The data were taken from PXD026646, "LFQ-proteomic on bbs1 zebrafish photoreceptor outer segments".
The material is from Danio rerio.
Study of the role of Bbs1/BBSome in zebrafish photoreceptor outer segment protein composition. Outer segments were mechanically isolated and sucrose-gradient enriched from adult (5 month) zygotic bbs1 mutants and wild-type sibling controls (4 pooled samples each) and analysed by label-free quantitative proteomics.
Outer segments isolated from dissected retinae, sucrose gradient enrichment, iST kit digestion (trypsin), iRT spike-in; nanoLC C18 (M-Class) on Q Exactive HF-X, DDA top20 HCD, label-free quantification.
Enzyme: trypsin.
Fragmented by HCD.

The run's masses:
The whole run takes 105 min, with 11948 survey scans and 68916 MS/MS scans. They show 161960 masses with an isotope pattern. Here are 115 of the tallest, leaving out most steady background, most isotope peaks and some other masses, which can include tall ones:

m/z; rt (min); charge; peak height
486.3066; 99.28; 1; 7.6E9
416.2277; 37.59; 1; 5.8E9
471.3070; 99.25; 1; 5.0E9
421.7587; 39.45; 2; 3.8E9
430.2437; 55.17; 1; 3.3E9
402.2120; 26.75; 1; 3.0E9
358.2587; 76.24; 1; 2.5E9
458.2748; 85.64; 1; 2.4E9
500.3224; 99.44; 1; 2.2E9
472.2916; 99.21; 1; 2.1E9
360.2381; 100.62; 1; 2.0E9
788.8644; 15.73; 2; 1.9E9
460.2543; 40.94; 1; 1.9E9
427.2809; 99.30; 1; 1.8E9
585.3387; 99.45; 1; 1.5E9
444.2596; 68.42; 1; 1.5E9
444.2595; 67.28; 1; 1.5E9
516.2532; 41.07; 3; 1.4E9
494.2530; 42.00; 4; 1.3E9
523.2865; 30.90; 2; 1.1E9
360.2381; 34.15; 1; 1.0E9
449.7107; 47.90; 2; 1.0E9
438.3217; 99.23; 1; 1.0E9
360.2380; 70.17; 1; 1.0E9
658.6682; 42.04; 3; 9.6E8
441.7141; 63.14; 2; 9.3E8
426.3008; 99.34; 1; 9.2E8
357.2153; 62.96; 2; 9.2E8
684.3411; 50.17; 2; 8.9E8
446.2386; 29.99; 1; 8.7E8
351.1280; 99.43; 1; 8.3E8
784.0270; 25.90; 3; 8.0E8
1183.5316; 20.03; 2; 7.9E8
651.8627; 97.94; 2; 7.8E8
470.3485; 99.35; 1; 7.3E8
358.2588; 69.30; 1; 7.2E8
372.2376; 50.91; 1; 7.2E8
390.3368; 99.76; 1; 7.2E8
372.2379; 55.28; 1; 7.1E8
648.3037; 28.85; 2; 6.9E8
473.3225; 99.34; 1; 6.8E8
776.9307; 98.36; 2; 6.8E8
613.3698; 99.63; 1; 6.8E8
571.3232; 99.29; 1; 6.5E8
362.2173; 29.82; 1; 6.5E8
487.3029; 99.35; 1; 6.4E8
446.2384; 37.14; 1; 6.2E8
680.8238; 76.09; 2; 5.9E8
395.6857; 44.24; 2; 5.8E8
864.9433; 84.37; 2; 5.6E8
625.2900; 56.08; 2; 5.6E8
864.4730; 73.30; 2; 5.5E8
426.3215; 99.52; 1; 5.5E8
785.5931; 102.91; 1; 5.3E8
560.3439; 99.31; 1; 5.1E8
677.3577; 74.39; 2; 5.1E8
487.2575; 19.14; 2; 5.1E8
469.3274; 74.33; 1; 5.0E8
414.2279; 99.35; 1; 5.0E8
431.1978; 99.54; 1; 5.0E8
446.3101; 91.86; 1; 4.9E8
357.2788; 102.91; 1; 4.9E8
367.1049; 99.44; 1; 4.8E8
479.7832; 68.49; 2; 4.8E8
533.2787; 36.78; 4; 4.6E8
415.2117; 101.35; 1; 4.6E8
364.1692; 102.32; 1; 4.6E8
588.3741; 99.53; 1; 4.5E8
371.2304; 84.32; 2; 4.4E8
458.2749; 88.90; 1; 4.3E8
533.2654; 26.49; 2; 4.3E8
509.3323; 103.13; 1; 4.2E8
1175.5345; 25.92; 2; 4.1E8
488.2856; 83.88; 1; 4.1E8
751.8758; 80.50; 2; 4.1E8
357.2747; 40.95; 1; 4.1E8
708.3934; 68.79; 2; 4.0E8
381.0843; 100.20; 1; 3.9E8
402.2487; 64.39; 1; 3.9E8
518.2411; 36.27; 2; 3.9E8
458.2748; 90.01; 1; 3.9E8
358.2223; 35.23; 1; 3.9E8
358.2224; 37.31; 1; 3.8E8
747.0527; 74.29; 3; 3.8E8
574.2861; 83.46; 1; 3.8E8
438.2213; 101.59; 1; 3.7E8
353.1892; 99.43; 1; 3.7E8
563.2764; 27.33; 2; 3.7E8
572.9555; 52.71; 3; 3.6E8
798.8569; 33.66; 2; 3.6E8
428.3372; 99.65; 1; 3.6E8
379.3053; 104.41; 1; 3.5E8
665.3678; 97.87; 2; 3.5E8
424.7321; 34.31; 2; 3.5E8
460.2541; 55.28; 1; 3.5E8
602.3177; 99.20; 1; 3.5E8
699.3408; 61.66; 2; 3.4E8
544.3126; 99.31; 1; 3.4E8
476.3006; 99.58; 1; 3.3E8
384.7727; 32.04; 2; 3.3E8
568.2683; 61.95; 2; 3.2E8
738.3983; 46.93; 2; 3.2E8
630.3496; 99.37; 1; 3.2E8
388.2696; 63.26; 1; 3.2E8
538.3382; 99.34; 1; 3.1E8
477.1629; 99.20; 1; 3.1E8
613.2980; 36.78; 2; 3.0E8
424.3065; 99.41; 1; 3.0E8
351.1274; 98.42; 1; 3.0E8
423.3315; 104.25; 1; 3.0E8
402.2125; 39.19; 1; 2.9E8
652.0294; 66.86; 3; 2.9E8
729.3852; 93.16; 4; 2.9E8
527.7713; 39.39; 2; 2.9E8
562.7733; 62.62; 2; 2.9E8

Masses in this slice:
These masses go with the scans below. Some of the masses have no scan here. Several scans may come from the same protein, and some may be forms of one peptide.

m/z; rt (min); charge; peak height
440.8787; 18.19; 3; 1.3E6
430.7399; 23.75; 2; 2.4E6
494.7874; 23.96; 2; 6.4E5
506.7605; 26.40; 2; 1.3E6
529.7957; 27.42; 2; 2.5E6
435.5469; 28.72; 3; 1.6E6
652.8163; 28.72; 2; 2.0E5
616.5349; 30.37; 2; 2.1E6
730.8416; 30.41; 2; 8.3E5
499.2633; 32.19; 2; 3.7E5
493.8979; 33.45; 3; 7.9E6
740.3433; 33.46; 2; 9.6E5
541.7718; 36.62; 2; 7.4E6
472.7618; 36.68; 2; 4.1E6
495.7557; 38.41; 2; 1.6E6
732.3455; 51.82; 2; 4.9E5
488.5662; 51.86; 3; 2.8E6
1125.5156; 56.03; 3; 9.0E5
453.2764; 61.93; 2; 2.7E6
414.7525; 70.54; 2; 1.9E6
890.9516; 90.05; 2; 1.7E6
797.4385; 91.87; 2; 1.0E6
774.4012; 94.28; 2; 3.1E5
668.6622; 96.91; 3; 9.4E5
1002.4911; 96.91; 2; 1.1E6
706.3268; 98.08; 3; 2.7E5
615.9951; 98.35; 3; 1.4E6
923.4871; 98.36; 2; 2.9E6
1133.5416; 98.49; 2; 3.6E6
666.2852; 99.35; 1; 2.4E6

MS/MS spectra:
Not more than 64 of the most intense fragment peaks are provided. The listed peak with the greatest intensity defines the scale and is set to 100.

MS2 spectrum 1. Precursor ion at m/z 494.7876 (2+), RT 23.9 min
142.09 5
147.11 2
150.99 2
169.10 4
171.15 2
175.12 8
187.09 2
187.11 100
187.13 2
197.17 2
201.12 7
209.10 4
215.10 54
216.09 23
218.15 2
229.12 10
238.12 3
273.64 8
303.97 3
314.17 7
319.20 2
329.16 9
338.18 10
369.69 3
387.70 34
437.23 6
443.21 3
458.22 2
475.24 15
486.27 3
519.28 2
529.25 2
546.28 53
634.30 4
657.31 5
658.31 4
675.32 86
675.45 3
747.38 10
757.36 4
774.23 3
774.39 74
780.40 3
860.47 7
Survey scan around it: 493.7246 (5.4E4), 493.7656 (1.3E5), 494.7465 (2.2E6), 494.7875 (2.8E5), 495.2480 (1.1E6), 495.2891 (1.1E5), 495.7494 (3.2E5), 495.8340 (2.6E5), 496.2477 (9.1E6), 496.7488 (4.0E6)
Ions assigned: 147.11 = y1 | 187.11 = y4-NH3^2 | 201.12 = y2-NH3 | 218.15 = y2 | 319.20 = y3 | 486.27 = p-NH3^2 | 519.28 = y5 | 634.30 = y6 | 747.38 = y7 | 860.47 = y8
Proposed sequence: KLIDEATAK
Certainty: very high
Source protein: Protein XRP2 (rp2, F1QC45)
Probable co-eluting peptide: DVVEAHYR [z=2] - 175.12 = y1 | 215.10 = b2 | 314.17 = b3 | 443.21 = b4 | 475.24 = y3 | 546.28 = y4 | 675.32 = y5 | 774.39 = y6

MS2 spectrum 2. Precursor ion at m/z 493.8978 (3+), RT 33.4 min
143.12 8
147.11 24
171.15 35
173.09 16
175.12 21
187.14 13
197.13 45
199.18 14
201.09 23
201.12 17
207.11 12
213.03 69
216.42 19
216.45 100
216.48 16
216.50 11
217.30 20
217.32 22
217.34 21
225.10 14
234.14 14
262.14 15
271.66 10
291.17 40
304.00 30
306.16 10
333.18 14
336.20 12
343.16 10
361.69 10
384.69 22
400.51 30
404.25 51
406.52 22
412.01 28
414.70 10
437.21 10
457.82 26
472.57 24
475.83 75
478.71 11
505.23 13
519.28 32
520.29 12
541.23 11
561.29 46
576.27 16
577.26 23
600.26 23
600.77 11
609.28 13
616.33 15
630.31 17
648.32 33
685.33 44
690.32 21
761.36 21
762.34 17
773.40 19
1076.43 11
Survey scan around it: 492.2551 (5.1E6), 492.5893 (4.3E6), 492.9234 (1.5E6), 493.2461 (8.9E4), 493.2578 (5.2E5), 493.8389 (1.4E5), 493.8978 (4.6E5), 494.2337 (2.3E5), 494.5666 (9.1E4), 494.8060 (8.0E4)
Ions assigned: 147.11 = y1 | 171.15 = a2 | 234.14 = y2 | 291.17 = y3 | 336.20 = b3 | 343.16 = b6^2 | 404.25 = y4 | 472.57 = p-CH4SO^3 | 519.28 = y5 | 630.31 = y6-H2O | 648.32 = y6 | 685.33 = b6 | 1076.43 = b9
Proposed sequence: VVHSFDM(+15.99)EDIGSK
Certainty: very high
Source protein: Uncharacterized protein LOC541492 (zgc:110843, Q58EB0)

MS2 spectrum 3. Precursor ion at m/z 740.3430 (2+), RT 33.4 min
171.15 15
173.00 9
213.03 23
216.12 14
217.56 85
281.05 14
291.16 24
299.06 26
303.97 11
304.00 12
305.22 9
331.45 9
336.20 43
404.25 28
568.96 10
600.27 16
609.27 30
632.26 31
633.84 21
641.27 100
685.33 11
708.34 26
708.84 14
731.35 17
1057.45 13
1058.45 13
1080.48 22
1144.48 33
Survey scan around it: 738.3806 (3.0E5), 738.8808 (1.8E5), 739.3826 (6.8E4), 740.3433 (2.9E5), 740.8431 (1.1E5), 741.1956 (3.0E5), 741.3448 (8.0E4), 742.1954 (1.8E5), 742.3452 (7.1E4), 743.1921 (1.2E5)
The same neutral mass as scan 2, in a different charge state and at about the same time. Recurring here: that scan's b3, b6, y3 and y4.
Ions assigned: 171.15 = a2 | 291.16 = y3 | 336.20 = b3 | 404.25 = y4 | 609.27 = y11-CH4SO^2 | 632.26 = y11-H2O^2 | 641.27 = y11^2 | 685.33 = b6 | 708.34 = p-CH4SO^2 | 731.35 = y7-CH4SO | 1057.45 = y9 | 1058.45 = y9 13C | 1080.48 = y10-CH4SO | 1144.48 = y10
Proposed sequence: VVHSFDM(+15.99)EDIGSK
Certainty: very high
Source protein: Uncharacterized protein LOC541492 (zgc:110843, Q58EB0)

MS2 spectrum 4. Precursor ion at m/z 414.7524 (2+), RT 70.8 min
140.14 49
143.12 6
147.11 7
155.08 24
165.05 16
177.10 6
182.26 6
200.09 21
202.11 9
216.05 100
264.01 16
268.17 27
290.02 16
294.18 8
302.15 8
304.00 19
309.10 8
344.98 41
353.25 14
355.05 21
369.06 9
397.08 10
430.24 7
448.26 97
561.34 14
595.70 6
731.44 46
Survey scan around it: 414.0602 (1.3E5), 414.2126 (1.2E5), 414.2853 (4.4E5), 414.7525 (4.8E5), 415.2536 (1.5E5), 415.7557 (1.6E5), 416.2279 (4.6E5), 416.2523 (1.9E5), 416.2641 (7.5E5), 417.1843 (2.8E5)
Ions assigned: 147.11 = y1 | 155.08 = b2 | 268.17 = b3 | 294.18 = y2 | 302.15 = int. PGF | 430.24 = y4-H2O | 448.26 = y4 | 561.34 = y5 | 731.44 = y7
Proposed sequence: PGLIPGFK
Certainty: very high
Source protein: Uncharacterized protein LOC541492 (zgc:110843, Q58EB0)

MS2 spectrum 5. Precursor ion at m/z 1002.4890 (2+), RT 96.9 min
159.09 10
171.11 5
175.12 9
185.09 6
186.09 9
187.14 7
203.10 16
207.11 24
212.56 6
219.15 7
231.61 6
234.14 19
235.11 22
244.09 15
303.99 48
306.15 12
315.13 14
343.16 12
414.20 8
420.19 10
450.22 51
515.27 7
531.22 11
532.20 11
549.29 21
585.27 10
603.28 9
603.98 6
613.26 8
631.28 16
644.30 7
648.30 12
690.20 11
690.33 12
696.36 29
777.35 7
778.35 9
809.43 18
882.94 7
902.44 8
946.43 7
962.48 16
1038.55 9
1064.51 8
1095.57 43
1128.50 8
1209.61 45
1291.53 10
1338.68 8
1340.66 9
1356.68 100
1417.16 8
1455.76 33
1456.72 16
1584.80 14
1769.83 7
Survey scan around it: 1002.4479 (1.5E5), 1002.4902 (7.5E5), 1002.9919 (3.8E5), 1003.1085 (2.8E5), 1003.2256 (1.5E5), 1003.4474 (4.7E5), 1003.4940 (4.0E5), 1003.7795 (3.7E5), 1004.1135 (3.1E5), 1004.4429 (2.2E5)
Ions assigned: 186.09 = int. AN | 207.11 = a2 | 234.14 = y2 | 235.11 = b2 | 244.09 = int. NE | 306.15 = b3 | 315.13 = int. ANE | 343.16 = int. NEV | 414.20 = int. ANEV | 420.19 = b4 | 450.22 = y4 | 531.22 = b5-H2O | 532.20 = b5-NH3 | 549.29 = y5 | 631.28 = b6-NH3 | 648.30 = b6 | 696.36 = y6 | 778.35 = b7-NH3 | 1038.55 = y9 | 1095.57 = y10 | 1209.61 = y11 | 1338.68 = y12-H2O | 1356.68 = y12 | 1455.76 = y13 | 1584.80 = y14
Proposed sequence: SFANEVFNGTQLFVSESK
Certainty: very high
Source protein: Protein XRP2 (rp2, F1QC45)

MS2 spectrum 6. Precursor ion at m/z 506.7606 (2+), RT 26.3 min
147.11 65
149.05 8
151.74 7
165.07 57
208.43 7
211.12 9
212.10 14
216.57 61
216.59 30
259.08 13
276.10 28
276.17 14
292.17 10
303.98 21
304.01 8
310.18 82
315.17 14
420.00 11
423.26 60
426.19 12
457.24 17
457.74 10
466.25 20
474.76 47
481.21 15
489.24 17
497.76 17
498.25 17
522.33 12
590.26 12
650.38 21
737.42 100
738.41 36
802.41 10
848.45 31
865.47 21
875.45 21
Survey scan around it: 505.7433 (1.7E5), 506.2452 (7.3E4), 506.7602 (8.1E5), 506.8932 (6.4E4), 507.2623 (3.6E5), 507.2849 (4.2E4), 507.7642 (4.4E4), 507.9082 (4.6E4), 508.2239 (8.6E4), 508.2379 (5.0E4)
Ions assigned: 147.11 = y1 | 212.10 = b2-CH4SO | 259.08 = b2-NH3 | 276.10 = b2 | 292.17 = y2-H2O | 310.18 = y2 | 315.17 = int. SQV | 423.26 = y3 | 474.76 = p-CH4SO^2 | 497.76 = p-H2O^2 | 498.25 = p-NH3^2 | 522.33 = y4 | 590.26 = b5 | 650.38 = y5 | 737.42 = y6 | 802.41 = b7-CH4SO | 848.45 = y7-NH3 | 865.47 = y7
Proposed sequence: M(+15.99)QSQVLYK
Certainty: very high
Source protein: LIM and SH3 domain protein 1 (lasp1, Q6NYJ1)

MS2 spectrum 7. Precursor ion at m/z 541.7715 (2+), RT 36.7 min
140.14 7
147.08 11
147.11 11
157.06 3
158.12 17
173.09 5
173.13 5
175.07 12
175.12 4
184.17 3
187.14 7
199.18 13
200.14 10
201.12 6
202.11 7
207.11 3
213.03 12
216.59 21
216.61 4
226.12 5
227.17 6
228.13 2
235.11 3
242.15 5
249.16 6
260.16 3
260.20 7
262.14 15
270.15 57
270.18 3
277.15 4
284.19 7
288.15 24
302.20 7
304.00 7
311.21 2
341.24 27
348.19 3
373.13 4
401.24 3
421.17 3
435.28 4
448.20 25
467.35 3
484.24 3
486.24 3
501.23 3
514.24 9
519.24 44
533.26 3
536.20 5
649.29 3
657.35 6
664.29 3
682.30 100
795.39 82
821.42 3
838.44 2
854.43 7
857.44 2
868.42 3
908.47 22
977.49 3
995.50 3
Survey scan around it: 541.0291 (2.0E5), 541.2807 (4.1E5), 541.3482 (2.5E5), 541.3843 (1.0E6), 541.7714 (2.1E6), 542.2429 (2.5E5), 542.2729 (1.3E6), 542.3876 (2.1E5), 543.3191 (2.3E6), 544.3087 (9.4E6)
Ions assigned: 147.08 = a2 | 147.11 = y1 | 157.06 = b2-H2O | 173.13 = int. SI-CO | 175.07 = b2 | 199.18 = int. IL-CO | 201.12 = int. SI | 207.11 = int. YA-CO | 227.17 = int. IL | 235.11 = int. YA | 249.16 = int. LY-CO | 260.16 = a3 | 262.14 = y2 | 270.15 = b3-H2O | 277.15 = int. LY | 288.15 = b3 | 348.19 = int. LYA | 373.13 = int. AGED | 401.24 = b4 | 421.17 = int. YAGE | 448.20 = y4 | 501.23 = y5-H2O | 519.24 = y5 | 533.26 = p-NH3^2 | 664.29 = y6-H2O | 682.30 = y6 | 795.39 = y7 | 908.47 = y8 | 977.49 = y9-H2O | 995.50 = y9
Proposed sequence: SSILYAGEDK
Certainty: very high
Source protein: Neurotrimin (ntm, E7FH58)

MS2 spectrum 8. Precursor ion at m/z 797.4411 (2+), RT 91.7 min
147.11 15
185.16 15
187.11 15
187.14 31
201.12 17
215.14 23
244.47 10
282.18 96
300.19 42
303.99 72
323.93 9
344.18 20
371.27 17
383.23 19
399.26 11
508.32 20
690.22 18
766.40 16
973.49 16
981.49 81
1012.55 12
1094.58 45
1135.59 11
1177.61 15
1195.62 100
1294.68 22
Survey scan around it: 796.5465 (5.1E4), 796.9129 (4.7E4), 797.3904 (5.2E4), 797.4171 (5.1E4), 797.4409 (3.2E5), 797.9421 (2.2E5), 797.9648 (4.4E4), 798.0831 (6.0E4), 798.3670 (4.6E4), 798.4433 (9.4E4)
Ions assigned: 147.11 = y1 | 187.11 = b2 | 187.14 = int. TL-CO | 201.12 = int. SL | 215.14 = int. TL | 282.18 = b3-H2O | 300.19 = b3 | 371.27 = a4 | 399.26 = b4 | 508.32 = y4 | 766.40 = y6 | 981.49 = y8 | 1094.58 = y9 | 1177.61 = y10-H2O | 1195.62 = y10 | 1294.68 = y11
Proposed sequence: VSLVTLSQEEFTIK
Certainty: very high
Source protein: Neurotrimin (ntm, E7FH58)

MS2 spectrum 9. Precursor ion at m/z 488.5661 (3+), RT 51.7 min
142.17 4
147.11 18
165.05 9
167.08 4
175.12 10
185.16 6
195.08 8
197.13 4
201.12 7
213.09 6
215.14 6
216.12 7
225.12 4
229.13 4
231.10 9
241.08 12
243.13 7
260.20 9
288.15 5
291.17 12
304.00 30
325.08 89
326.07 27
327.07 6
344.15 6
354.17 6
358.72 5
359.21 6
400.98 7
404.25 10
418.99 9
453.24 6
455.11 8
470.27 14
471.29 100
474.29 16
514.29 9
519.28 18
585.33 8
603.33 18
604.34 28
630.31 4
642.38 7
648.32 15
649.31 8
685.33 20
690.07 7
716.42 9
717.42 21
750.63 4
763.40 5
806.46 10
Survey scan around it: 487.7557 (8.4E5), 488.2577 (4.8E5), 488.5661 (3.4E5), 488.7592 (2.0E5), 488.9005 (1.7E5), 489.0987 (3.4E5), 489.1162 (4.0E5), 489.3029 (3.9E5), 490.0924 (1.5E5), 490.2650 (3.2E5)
Compared with scan 3, the neutral mass is about 15.99 Da lighter. The peaks in common include scan 3's b6, y3 and y4.
Ions assigned: 147.11 = y1 | 291.17 = y3 | 404.25 = y4 | 519.28 = y5 | 630.31 = y6-H2O | 648.32 = y6 | 685.33 = b6
Proposed sequence: VVHSFDMEDIGSK
Certainty: high
Source protein: Uncharacterized protein LOC541492 (zgc:110843, Q58EB0)

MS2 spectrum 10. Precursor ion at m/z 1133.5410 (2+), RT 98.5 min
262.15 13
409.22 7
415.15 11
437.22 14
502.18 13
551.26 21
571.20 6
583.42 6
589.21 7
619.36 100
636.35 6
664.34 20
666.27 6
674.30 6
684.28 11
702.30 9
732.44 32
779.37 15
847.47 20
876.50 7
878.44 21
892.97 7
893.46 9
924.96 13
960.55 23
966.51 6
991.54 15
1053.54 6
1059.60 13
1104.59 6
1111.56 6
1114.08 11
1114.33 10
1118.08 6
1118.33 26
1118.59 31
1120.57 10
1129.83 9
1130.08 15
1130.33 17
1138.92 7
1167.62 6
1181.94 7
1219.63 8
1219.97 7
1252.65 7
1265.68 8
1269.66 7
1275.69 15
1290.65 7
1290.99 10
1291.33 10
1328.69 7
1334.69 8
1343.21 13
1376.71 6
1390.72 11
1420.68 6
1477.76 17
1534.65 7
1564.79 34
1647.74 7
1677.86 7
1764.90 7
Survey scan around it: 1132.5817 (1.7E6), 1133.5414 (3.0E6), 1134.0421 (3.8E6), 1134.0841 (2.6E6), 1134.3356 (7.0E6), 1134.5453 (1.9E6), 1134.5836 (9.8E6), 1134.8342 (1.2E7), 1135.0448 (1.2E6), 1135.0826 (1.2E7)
Ions assigned: 262.15 = y2 | 415.15 = int. PSDD | 502.18 = b5 | 571.20 = b6-H2O | 589.21 = b6 | 619.36 = y5 | 674.30 = a7 | 684.28 = b7-H2O | 702.30 = b7 | 732.44 = y6 | 847.47 = y7 | 960.55 = y8 | 1275.69 = y11 | 1390.72 = y12 | 1477.76 = y13 | 1534.65 = b15 | 1564.79 = y14 | 1647.74 = b16 | 1677.86 = y15 | 1764.90 = y16
Proposed sequence: SPSDDSLSSDSEVLDIPFISR
Certainty: very high
Source protein: Neurotrimin (ntm, E7FH58)

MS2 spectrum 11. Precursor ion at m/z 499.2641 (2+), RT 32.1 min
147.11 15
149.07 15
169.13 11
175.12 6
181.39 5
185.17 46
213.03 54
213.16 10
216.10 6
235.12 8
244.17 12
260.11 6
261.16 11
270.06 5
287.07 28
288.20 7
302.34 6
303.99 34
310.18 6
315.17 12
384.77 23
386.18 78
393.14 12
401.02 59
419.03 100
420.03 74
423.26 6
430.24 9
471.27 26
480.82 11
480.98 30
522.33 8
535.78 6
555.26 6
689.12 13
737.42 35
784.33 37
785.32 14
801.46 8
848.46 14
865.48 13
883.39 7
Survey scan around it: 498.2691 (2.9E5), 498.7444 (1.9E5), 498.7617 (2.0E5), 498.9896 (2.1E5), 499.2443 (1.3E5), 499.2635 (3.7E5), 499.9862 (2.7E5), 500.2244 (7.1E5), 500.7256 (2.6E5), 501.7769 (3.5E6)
Ions assigned: 147.11 = y1 | 260.11 = b2 | 310.18 = y2 | 423.26 = y3 | 522.33 = y4 | 737.42 = y6 | 848.46 = y7-NH3 | 865.48 = y7
Proposed sequence: MQSQVLYK as its M+1 isotope
Certainty: high
Source protein: LIM and SH3 domain protein 1 (lasp1, Q6NYJ1)

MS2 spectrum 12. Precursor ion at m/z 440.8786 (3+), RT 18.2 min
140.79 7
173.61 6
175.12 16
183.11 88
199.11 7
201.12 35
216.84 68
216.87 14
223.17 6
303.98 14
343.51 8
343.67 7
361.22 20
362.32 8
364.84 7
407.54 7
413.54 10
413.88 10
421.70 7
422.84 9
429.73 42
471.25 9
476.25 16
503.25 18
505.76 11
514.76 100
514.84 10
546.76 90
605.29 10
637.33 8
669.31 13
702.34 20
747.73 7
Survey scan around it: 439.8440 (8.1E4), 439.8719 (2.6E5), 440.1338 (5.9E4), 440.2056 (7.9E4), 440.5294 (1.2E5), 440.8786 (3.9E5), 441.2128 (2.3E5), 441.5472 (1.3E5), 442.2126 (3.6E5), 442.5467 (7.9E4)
Ions assigned: 175.12 = y1 | 201.12 = a2 | 361.22 = y3 | 429.73 = y7^2 | 471.25 = y8-CH4SO^2 | 476.25 = y4 | 503.25 = y8^2 | 514.76 = y9-CH4SO^2 | 546.76 = y9^2 | 605.29 = y5 | 702.34 = y6
Proposed sequence: EVSM(+15.99)RPEDVSR
Certainty: very high
Source protein: Protein XRP2 (rp2, F1QC45)

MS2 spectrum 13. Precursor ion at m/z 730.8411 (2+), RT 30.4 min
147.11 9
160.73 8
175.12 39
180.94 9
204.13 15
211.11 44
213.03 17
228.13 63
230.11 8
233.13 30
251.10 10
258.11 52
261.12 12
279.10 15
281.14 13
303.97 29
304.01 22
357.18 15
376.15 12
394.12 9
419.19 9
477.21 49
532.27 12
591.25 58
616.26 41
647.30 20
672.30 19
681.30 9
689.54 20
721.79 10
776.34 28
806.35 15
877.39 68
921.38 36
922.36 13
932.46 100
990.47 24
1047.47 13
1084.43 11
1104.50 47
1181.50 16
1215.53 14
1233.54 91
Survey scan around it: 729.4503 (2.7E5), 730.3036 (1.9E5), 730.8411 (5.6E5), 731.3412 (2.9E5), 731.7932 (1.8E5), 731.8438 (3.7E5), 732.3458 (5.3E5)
Ions assigned: 147.11 = y1 | 211.11 = b2-NH3 | 228.13 = b2 | 357.18 = b3 | 672.30 = y12-H2O^2 | 681.30 = y12^2 | 932.46 = y8 | 1047.47 = y9 | 1104.50 = y10 | 1215.53 = y11-H2O | 1233.54 = y11
Proposed sequence: VQEGDPEELDTTK
Certainty: very high
Source protein: Retbindin precursor (rtbdn, A0A8M1N650)

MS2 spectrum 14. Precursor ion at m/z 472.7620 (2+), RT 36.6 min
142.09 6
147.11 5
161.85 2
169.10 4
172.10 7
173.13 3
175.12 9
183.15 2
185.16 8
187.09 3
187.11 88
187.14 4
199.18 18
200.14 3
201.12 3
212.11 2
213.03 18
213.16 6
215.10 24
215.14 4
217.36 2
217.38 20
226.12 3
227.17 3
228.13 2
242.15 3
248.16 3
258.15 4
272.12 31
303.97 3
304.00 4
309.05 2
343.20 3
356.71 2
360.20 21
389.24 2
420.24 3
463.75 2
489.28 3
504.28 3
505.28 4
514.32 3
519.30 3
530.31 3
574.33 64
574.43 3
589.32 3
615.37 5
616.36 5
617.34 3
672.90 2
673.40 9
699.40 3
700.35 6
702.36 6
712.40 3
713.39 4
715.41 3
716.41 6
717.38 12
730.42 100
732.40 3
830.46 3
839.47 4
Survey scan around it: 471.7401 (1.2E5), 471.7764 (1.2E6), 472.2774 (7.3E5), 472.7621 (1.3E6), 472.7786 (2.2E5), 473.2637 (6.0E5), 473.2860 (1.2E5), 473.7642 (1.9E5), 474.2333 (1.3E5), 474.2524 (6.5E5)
Ions assigned: 173.13 = int. VT-CO | 175.12 = y1 | 187.11 = a2 | 187.14 = int. TL-CO | 201.12 = int. VT | 215.10 = b2 | 215.14 = int. TL | 258.15 = int. GVT | 272.12 = b3 | 356.71 = y7-H2O^2 | 360.20 = y3 | 463.75 = p-H2O^2 | 574.33 = y5 | 673.40 = y6 | 713.39 = y7-NH3 | 730.42 = y7
Proposed sequence: DVGVTLGQR
Certainty: very high
Source protein: Neurotrimin (ntm, E7FH58)

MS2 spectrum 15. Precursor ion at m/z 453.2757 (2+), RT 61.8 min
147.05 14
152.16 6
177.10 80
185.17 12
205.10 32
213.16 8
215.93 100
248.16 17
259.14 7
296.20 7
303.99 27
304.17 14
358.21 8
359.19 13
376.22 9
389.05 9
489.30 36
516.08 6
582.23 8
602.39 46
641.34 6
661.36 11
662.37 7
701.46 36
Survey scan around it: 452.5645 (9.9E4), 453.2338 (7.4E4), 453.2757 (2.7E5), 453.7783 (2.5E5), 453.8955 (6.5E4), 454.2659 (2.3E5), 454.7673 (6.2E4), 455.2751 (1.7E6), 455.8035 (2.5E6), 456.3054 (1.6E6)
Ions assigned: 177.10 = a2 | 185.17 = int. VL-CO | 205.10 = b2 | 213.16 = int. VL | 248.16 = y2 | 304.17 = b3 | 358.21 = y3-H2O | 359.19 = y3-NH3 | 376.22 = y3 | 489.30 = y4 | 602.39 = y5 | 701.46 = y6
Proposed sequence: GFVLIQTK
Certainty: very high
Source protein: Protein XRP2 (rp2, F1QC45)

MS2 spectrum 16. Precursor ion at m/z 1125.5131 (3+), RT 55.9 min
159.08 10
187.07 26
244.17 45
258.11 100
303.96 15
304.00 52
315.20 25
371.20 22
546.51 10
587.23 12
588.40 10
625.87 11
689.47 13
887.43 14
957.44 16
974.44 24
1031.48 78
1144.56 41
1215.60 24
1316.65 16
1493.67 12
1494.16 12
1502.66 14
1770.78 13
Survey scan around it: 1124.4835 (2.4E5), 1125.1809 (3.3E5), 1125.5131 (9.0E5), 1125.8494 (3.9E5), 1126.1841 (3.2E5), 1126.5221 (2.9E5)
Ions assigned: 159.08 = a2 | 187.07 = b2 | 244.17 = y2 | 258.11 = b3 | 315.20 = y3 | 371.20 = b4 | 587.23 = int. PTGDES | 887.43 = y8 | 957.44 = y9-NH3 | 974.44 = y9 | 1031.48 = y10 | 1144.56 = y11 | 1215.60 = y12 | 1316.65 = y13 | 1493.67 = y30-NH3^2
Proposed sequence: DAALPTGDESATGNDLAETNNTALGSNSNQEAPK as its M+1 isotope
Certainty: moderate
Could also be: DAALPTGDESATGN(+0.98)DLAETNNTALGSNSNQEAPK (very low); DAALPTGDESATGNDLAETN(+0.98)NTALGSNSNQEAPK (very low); DAALPTGDESATGNDLAETNN(+0.98)TALGSNSNQEAPK (very low)
Deamidation and a 13C precursor both add about 1 Da.
Source protein: Protein XRP2 (rp2, F1QC45)

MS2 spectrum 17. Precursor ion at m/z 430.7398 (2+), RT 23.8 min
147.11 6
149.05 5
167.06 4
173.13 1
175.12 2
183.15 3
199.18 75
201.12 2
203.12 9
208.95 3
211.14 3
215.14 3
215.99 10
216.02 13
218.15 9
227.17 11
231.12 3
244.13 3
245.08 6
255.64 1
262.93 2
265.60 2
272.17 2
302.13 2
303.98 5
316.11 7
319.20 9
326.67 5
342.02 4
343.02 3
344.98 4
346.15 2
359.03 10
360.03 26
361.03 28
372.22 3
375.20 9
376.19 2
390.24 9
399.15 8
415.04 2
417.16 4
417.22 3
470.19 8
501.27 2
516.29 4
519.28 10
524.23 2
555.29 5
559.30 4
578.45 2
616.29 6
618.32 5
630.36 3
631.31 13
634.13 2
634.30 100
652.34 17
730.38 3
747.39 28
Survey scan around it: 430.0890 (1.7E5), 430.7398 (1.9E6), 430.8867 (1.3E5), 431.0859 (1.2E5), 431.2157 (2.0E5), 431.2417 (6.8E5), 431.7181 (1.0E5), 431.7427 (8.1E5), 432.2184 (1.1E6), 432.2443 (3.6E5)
Against scan 1, this peptide measures about 128.10 Da lighter. Recurring here: scan 1's y1, y2, y3, y5, y6 and y7.
Ions assigned: 147.11 = y1 | 199.18 = a2 | 201.12 = y2-NH3 | 218.15 = y2 | 227.17 = b2 | 244.13 = int. ATA | 245.08 = int. DE | 302.13 = int. EAT | 316.11 = int. DEA | 319.20 = y3 | 372.22 = y4-H2O | 390.24 = y4 | 417.16 = int. DEAT | 501.27 = y5-H2O | 519.28 = y5 | 616.29 = y6-H2O | 634.30 = y6 | 747.39 = y7
Proposed sequence: LIDEATAK
Certainty: very high
Source protein: Protein XRP2 (rp2, F1QC45)

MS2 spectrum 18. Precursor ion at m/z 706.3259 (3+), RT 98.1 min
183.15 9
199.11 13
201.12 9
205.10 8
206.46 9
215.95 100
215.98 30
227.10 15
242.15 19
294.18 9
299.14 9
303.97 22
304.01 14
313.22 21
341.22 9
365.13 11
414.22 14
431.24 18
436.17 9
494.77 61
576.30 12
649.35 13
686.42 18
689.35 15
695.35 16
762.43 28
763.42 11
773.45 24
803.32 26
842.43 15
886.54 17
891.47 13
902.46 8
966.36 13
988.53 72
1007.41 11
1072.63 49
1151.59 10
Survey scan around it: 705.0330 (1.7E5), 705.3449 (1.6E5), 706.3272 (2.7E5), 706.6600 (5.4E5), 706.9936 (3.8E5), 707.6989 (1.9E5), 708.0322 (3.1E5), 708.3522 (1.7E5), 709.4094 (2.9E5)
Ions assigned: 205.10 = b2 | 294.18 = y2 | 365.13 = b3 | 414.22 = y3-NH3 | 431.24 = y3 | 436.17 = int. C(+57.02)FQ | 494.77 = y8^2 | 576.30 = y9^2 | 649.35 = y5 | 695.35 = int. PELAFH | 762.43 = y6 | 803.32 = b6 | 891.47 = y7 | 966.36 = b7 | 988.53 = y8 | 1151.59 = y9
Proposed sequence: FGC(+57.02)FQYYYPELAFHFK
Certainty: very high
Source protein: Protein XRP2 (rp2, F1QC45)

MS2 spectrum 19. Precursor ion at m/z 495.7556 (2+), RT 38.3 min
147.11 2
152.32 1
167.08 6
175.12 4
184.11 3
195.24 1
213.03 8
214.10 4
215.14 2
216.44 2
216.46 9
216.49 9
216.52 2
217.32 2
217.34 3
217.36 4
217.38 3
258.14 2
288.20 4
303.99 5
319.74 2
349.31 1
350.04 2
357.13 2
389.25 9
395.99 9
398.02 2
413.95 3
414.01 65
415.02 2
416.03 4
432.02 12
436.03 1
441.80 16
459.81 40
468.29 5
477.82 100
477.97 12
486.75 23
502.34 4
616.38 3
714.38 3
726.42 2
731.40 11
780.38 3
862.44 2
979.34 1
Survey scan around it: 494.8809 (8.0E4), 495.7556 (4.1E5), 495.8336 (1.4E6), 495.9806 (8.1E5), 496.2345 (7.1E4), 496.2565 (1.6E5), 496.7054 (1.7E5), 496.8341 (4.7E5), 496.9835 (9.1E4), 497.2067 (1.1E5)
Ions assigned: 175.12 = y1 | 288.20 = y2 | 389.25 = y3 | 486.75 = p-H2O^2 | 502.34 = y4 | 616.38 = y5 | 714.38 = y6-NH3 | 731.40 = y6 | 862.44 = y7
Proposed sequence: QMDNITIR
Certainty: very high
Source protein: Neurotrimin (ntm, E7FH58)

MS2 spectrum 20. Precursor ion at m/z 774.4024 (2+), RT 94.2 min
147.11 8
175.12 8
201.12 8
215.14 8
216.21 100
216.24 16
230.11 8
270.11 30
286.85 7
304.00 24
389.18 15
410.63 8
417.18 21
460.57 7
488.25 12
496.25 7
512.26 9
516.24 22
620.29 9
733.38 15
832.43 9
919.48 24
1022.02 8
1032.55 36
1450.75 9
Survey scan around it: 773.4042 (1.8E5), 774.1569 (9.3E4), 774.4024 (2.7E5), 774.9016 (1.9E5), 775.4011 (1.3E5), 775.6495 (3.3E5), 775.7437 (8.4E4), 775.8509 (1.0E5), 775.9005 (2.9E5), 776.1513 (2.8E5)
Ions assigned: 147.11 = y1 | 201.12 = int. LS | 215.14 = int. LT | 270.11 = b3 | 389.18 = a4 | 417.18 = b4 | 488.25 = a5 | 516.24 = b5 | 620.29 = y5 | 733.38 = y6 | 832.43 = y7 | 919.48 = y8 | 1032.55 = y9 | 1450.75 = y13
Proposed sequence: PGDFVLSVLTNEEK
Certainty: very high
Source protein: Tyrosine-protein phosphatase non-receptor type 11b isoform X1 (ptpn11b, A0AC58IJ70)

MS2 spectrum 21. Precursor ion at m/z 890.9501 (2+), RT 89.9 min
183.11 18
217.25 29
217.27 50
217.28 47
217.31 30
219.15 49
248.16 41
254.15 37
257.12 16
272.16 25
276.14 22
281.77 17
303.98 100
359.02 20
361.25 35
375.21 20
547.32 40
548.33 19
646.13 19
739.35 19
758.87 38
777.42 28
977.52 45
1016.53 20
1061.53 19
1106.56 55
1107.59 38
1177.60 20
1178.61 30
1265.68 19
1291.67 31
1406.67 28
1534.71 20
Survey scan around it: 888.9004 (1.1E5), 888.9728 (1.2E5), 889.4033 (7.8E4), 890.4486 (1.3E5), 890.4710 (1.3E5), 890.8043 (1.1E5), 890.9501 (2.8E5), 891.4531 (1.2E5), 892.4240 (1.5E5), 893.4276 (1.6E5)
Ions assigned: 219.15 = a2 | 248.16 = y2 | 361.25 = y3 | 375.21 = b3 | 547.32 = y4 | 758.87 = y13-NH3^2 | 777.42 = y6 | 977.52 = y8 | 1106.56 = y9 | 1177.60 = y10 | 1178.61 = y10 13C | 1291.67 = y11
Proposed sequence: VFQNNAESLTEWITK as its M+1 isotope
Certainty: high
Could also be: VFQN(+0.98)NAESLTEWITK (very low)
Deamidation and a 13C precursor both add about 1 Da.
Source protein: Protein XRP2 (rp2, F1QC45)

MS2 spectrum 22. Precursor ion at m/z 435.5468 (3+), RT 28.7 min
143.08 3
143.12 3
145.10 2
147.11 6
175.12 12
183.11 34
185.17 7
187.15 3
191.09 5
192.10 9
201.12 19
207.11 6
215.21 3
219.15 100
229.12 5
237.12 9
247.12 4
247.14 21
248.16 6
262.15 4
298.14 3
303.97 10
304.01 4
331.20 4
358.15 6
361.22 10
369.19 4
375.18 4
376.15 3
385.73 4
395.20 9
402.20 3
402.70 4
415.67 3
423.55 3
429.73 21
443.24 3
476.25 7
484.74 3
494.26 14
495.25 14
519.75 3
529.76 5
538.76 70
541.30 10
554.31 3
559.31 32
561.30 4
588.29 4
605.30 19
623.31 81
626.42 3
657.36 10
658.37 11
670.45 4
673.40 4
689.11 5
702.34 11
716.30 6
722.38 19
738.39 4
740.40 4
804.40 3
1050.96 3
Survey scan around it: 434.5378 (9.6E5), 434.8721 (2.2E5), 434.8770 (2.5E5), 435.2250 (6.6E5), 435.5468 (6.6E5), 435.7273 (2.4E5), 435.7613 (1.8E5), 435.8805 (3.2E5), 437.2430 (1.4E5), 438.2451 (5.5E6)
Against scan 12, the neutral mass is about 16.00 Da lighter. The peaks in common include that scan's y1, y3, y4, y5, y6 and y7^2. Shifted by that mass, divided by the ion's charge: scan 12's y8^2 to 495.25, y9^2 to 538.76.
Ions assigned: 175.12 = y1 | 201.12 = a2 | 229.12 = b2 | 262.15 = y2 | 298.14 = b3-H2O | 361.22 = y3 | 375.18 = int. SMR | 429.73 = y7^2 | 476.25 = y4 | 495.25 = y8^2 | 529.76 = y9-H2O^2 | 538.76 = y9^2 | 588.29 = y10^2 | 605.30 = y5 | 702.34 = y6
Proposed sequence: EVSMRPEDVSR
Certainty: very high
Source protein: Protein XRP2 (rp2, F1QC45)

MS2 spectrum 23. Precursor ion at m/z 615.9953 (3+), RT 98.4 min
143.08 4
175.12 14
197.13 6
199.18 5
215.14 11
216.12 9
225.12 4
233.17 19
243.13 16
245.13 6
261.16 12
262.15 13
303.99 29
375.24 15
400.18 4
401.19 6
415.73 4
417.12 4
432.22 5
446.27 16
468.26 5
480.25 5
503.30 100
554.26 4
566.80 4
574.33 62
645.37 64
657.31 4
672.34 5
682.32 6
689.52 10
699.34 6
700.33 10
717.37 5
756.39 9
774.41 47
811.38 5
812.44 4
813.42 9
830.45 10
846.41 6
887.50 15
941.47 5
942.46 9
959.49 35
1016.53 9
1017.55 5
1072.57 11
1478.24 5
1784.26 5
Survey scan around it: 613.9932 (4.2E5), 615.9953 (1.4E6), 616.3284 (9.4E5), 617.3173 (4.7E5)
Ions assigned: 143.08 = int. AA | 175.12 = y1 | 215.14 = int. IE-CO | 225.12 = int. IE-H2O | 233.17 = a2 | 243.13 = int. IE | 245.13 = y2-NH3 | 261.16 = b2 | 262.15 = y2 | 375.24 = y3 | 400.18 = int. NGLD | 432.22 = b4 | 446.27 = y4 | 503.30 = y5 | 574.33 = y6 | 645.37 = y7 | 699.34 = b7-H2O | 700.33 = b7-NH3 | 756.39 = y8-H2O | 774.41 = y8 | 812.44 = b8-H2O | 813.42 = b8-NH3 | 830.45 = b8 | 887.50 = y9 | 941.47 = b9-H2O | 942.46 = b9-NH3 | 959.49 = b9 | 1016.53 = y10 | 1072.57 = b10
Proposed sequence: IFNGLDGIEIEAAGALSR
Certainty: very high
Source protein: Neurotrimin (ntm, E7FH58)

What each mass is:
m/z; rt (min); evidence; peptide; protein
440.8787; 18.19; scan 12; EVSM(+15.99)RPEDVSR; rp2
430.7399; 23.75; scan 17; LIDEATAK; rp2
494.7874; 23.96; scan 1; KLIDEATAK; rp2
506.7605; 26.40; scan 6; M(+15.99)QSQVLYK; lasp1
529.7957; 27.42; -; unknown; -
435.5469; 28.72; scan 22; EVSMRPEDVSR; rp2
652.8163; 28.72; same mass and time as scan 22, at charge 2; EVSMRPEDVSR; rp2
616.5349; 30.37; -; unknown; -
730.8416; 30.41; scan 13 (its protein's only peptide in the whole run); VQEGDPEELDTTK; rtbdn (rests on one peptide)
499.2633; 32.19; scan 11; MQSQVLYK as its M+1 isotope; lasp1
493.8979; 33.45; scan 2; VVHSFDM(+15.99)EDIGSK; Uncharacterized protein LOC541492 (Q58EB0)
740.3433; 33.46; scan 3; VVHSFDM(+15.99)EDIGSK; Uncharacterized protein LOC541492 (Q58EB0)
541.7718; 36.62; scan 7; SSILYAGEDK; ntm
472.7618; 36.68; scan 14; DVGVTLGQR; ntm
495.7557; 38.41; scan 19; QMDNITIR; ntm
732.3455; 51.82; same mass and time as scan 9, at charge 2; VVHSFDMEDIGSK; Uncharacterized protein LOC541492 (Q58EB0)
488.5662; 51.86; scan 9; VVHSFDMEDIGSK; Uncharacterized protein LOC541492 (Q58EB0)
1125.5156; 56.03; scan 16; DAALPTGDESATGNDLAETNNTALGSNSNQEAPK as its M+1 isotope (uncertain); rp2
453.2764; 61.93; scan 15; GFVLIQTK; rp2
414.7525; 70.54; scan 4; PGLIPGFK; Uncharacterized protein LOC541492 (Q58EB0)
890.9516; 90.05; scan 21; VFQNNAESLTEWITK as its M+1 isotope; rp2
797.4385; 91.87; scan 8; VSLVTLSQEEFTIK; ntm
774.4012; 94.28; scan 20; PGDFVLSVLTNEEK; ptpn11b
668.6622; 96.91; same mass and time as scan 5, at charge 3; SFANEVFNGTQLFVSESK; rp2
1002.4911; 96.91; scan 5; SFANEVFNGTQLFVSESK; rp2
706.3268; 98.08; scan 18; FGC(+57.02)FQYYYPELAFHFK; rp2
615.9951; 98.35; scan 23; IFNGLDGIEIEAAGALSR; ntm
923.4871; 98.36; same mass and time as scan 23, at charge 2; IFNGLDGIEIEAAGALSR; ntm
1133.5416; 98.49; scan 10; SPSDDSLSSDSEVLDIPFISR; ntm
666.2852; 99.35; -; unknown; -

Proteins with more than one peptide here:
- Scans 1, 5, 12, 15, 16, 17, 18, 21 and 22: 8 peptides of Protein XRP2 (rp2, F1QC45). These scans cover residues 17-50, 170-185, 278-320 and 339-356 of its 376 residues.
- Scans 2, 3, 4 and 9: 2 peptides of Uncharacterized protein LOC541492 (zgc:110843, Q58EB0). These scans cover residues 14-21 and 69-81 of its 121 residues.
- Scans 7, 8, 10, 14, 19 and 23: 6 peptides of Neurotrimin (ntm, E7FH58). These scans cover residues 36-43, 67-76, 83-96, 168-188, 224-232 and 256-273 of its 375 residues.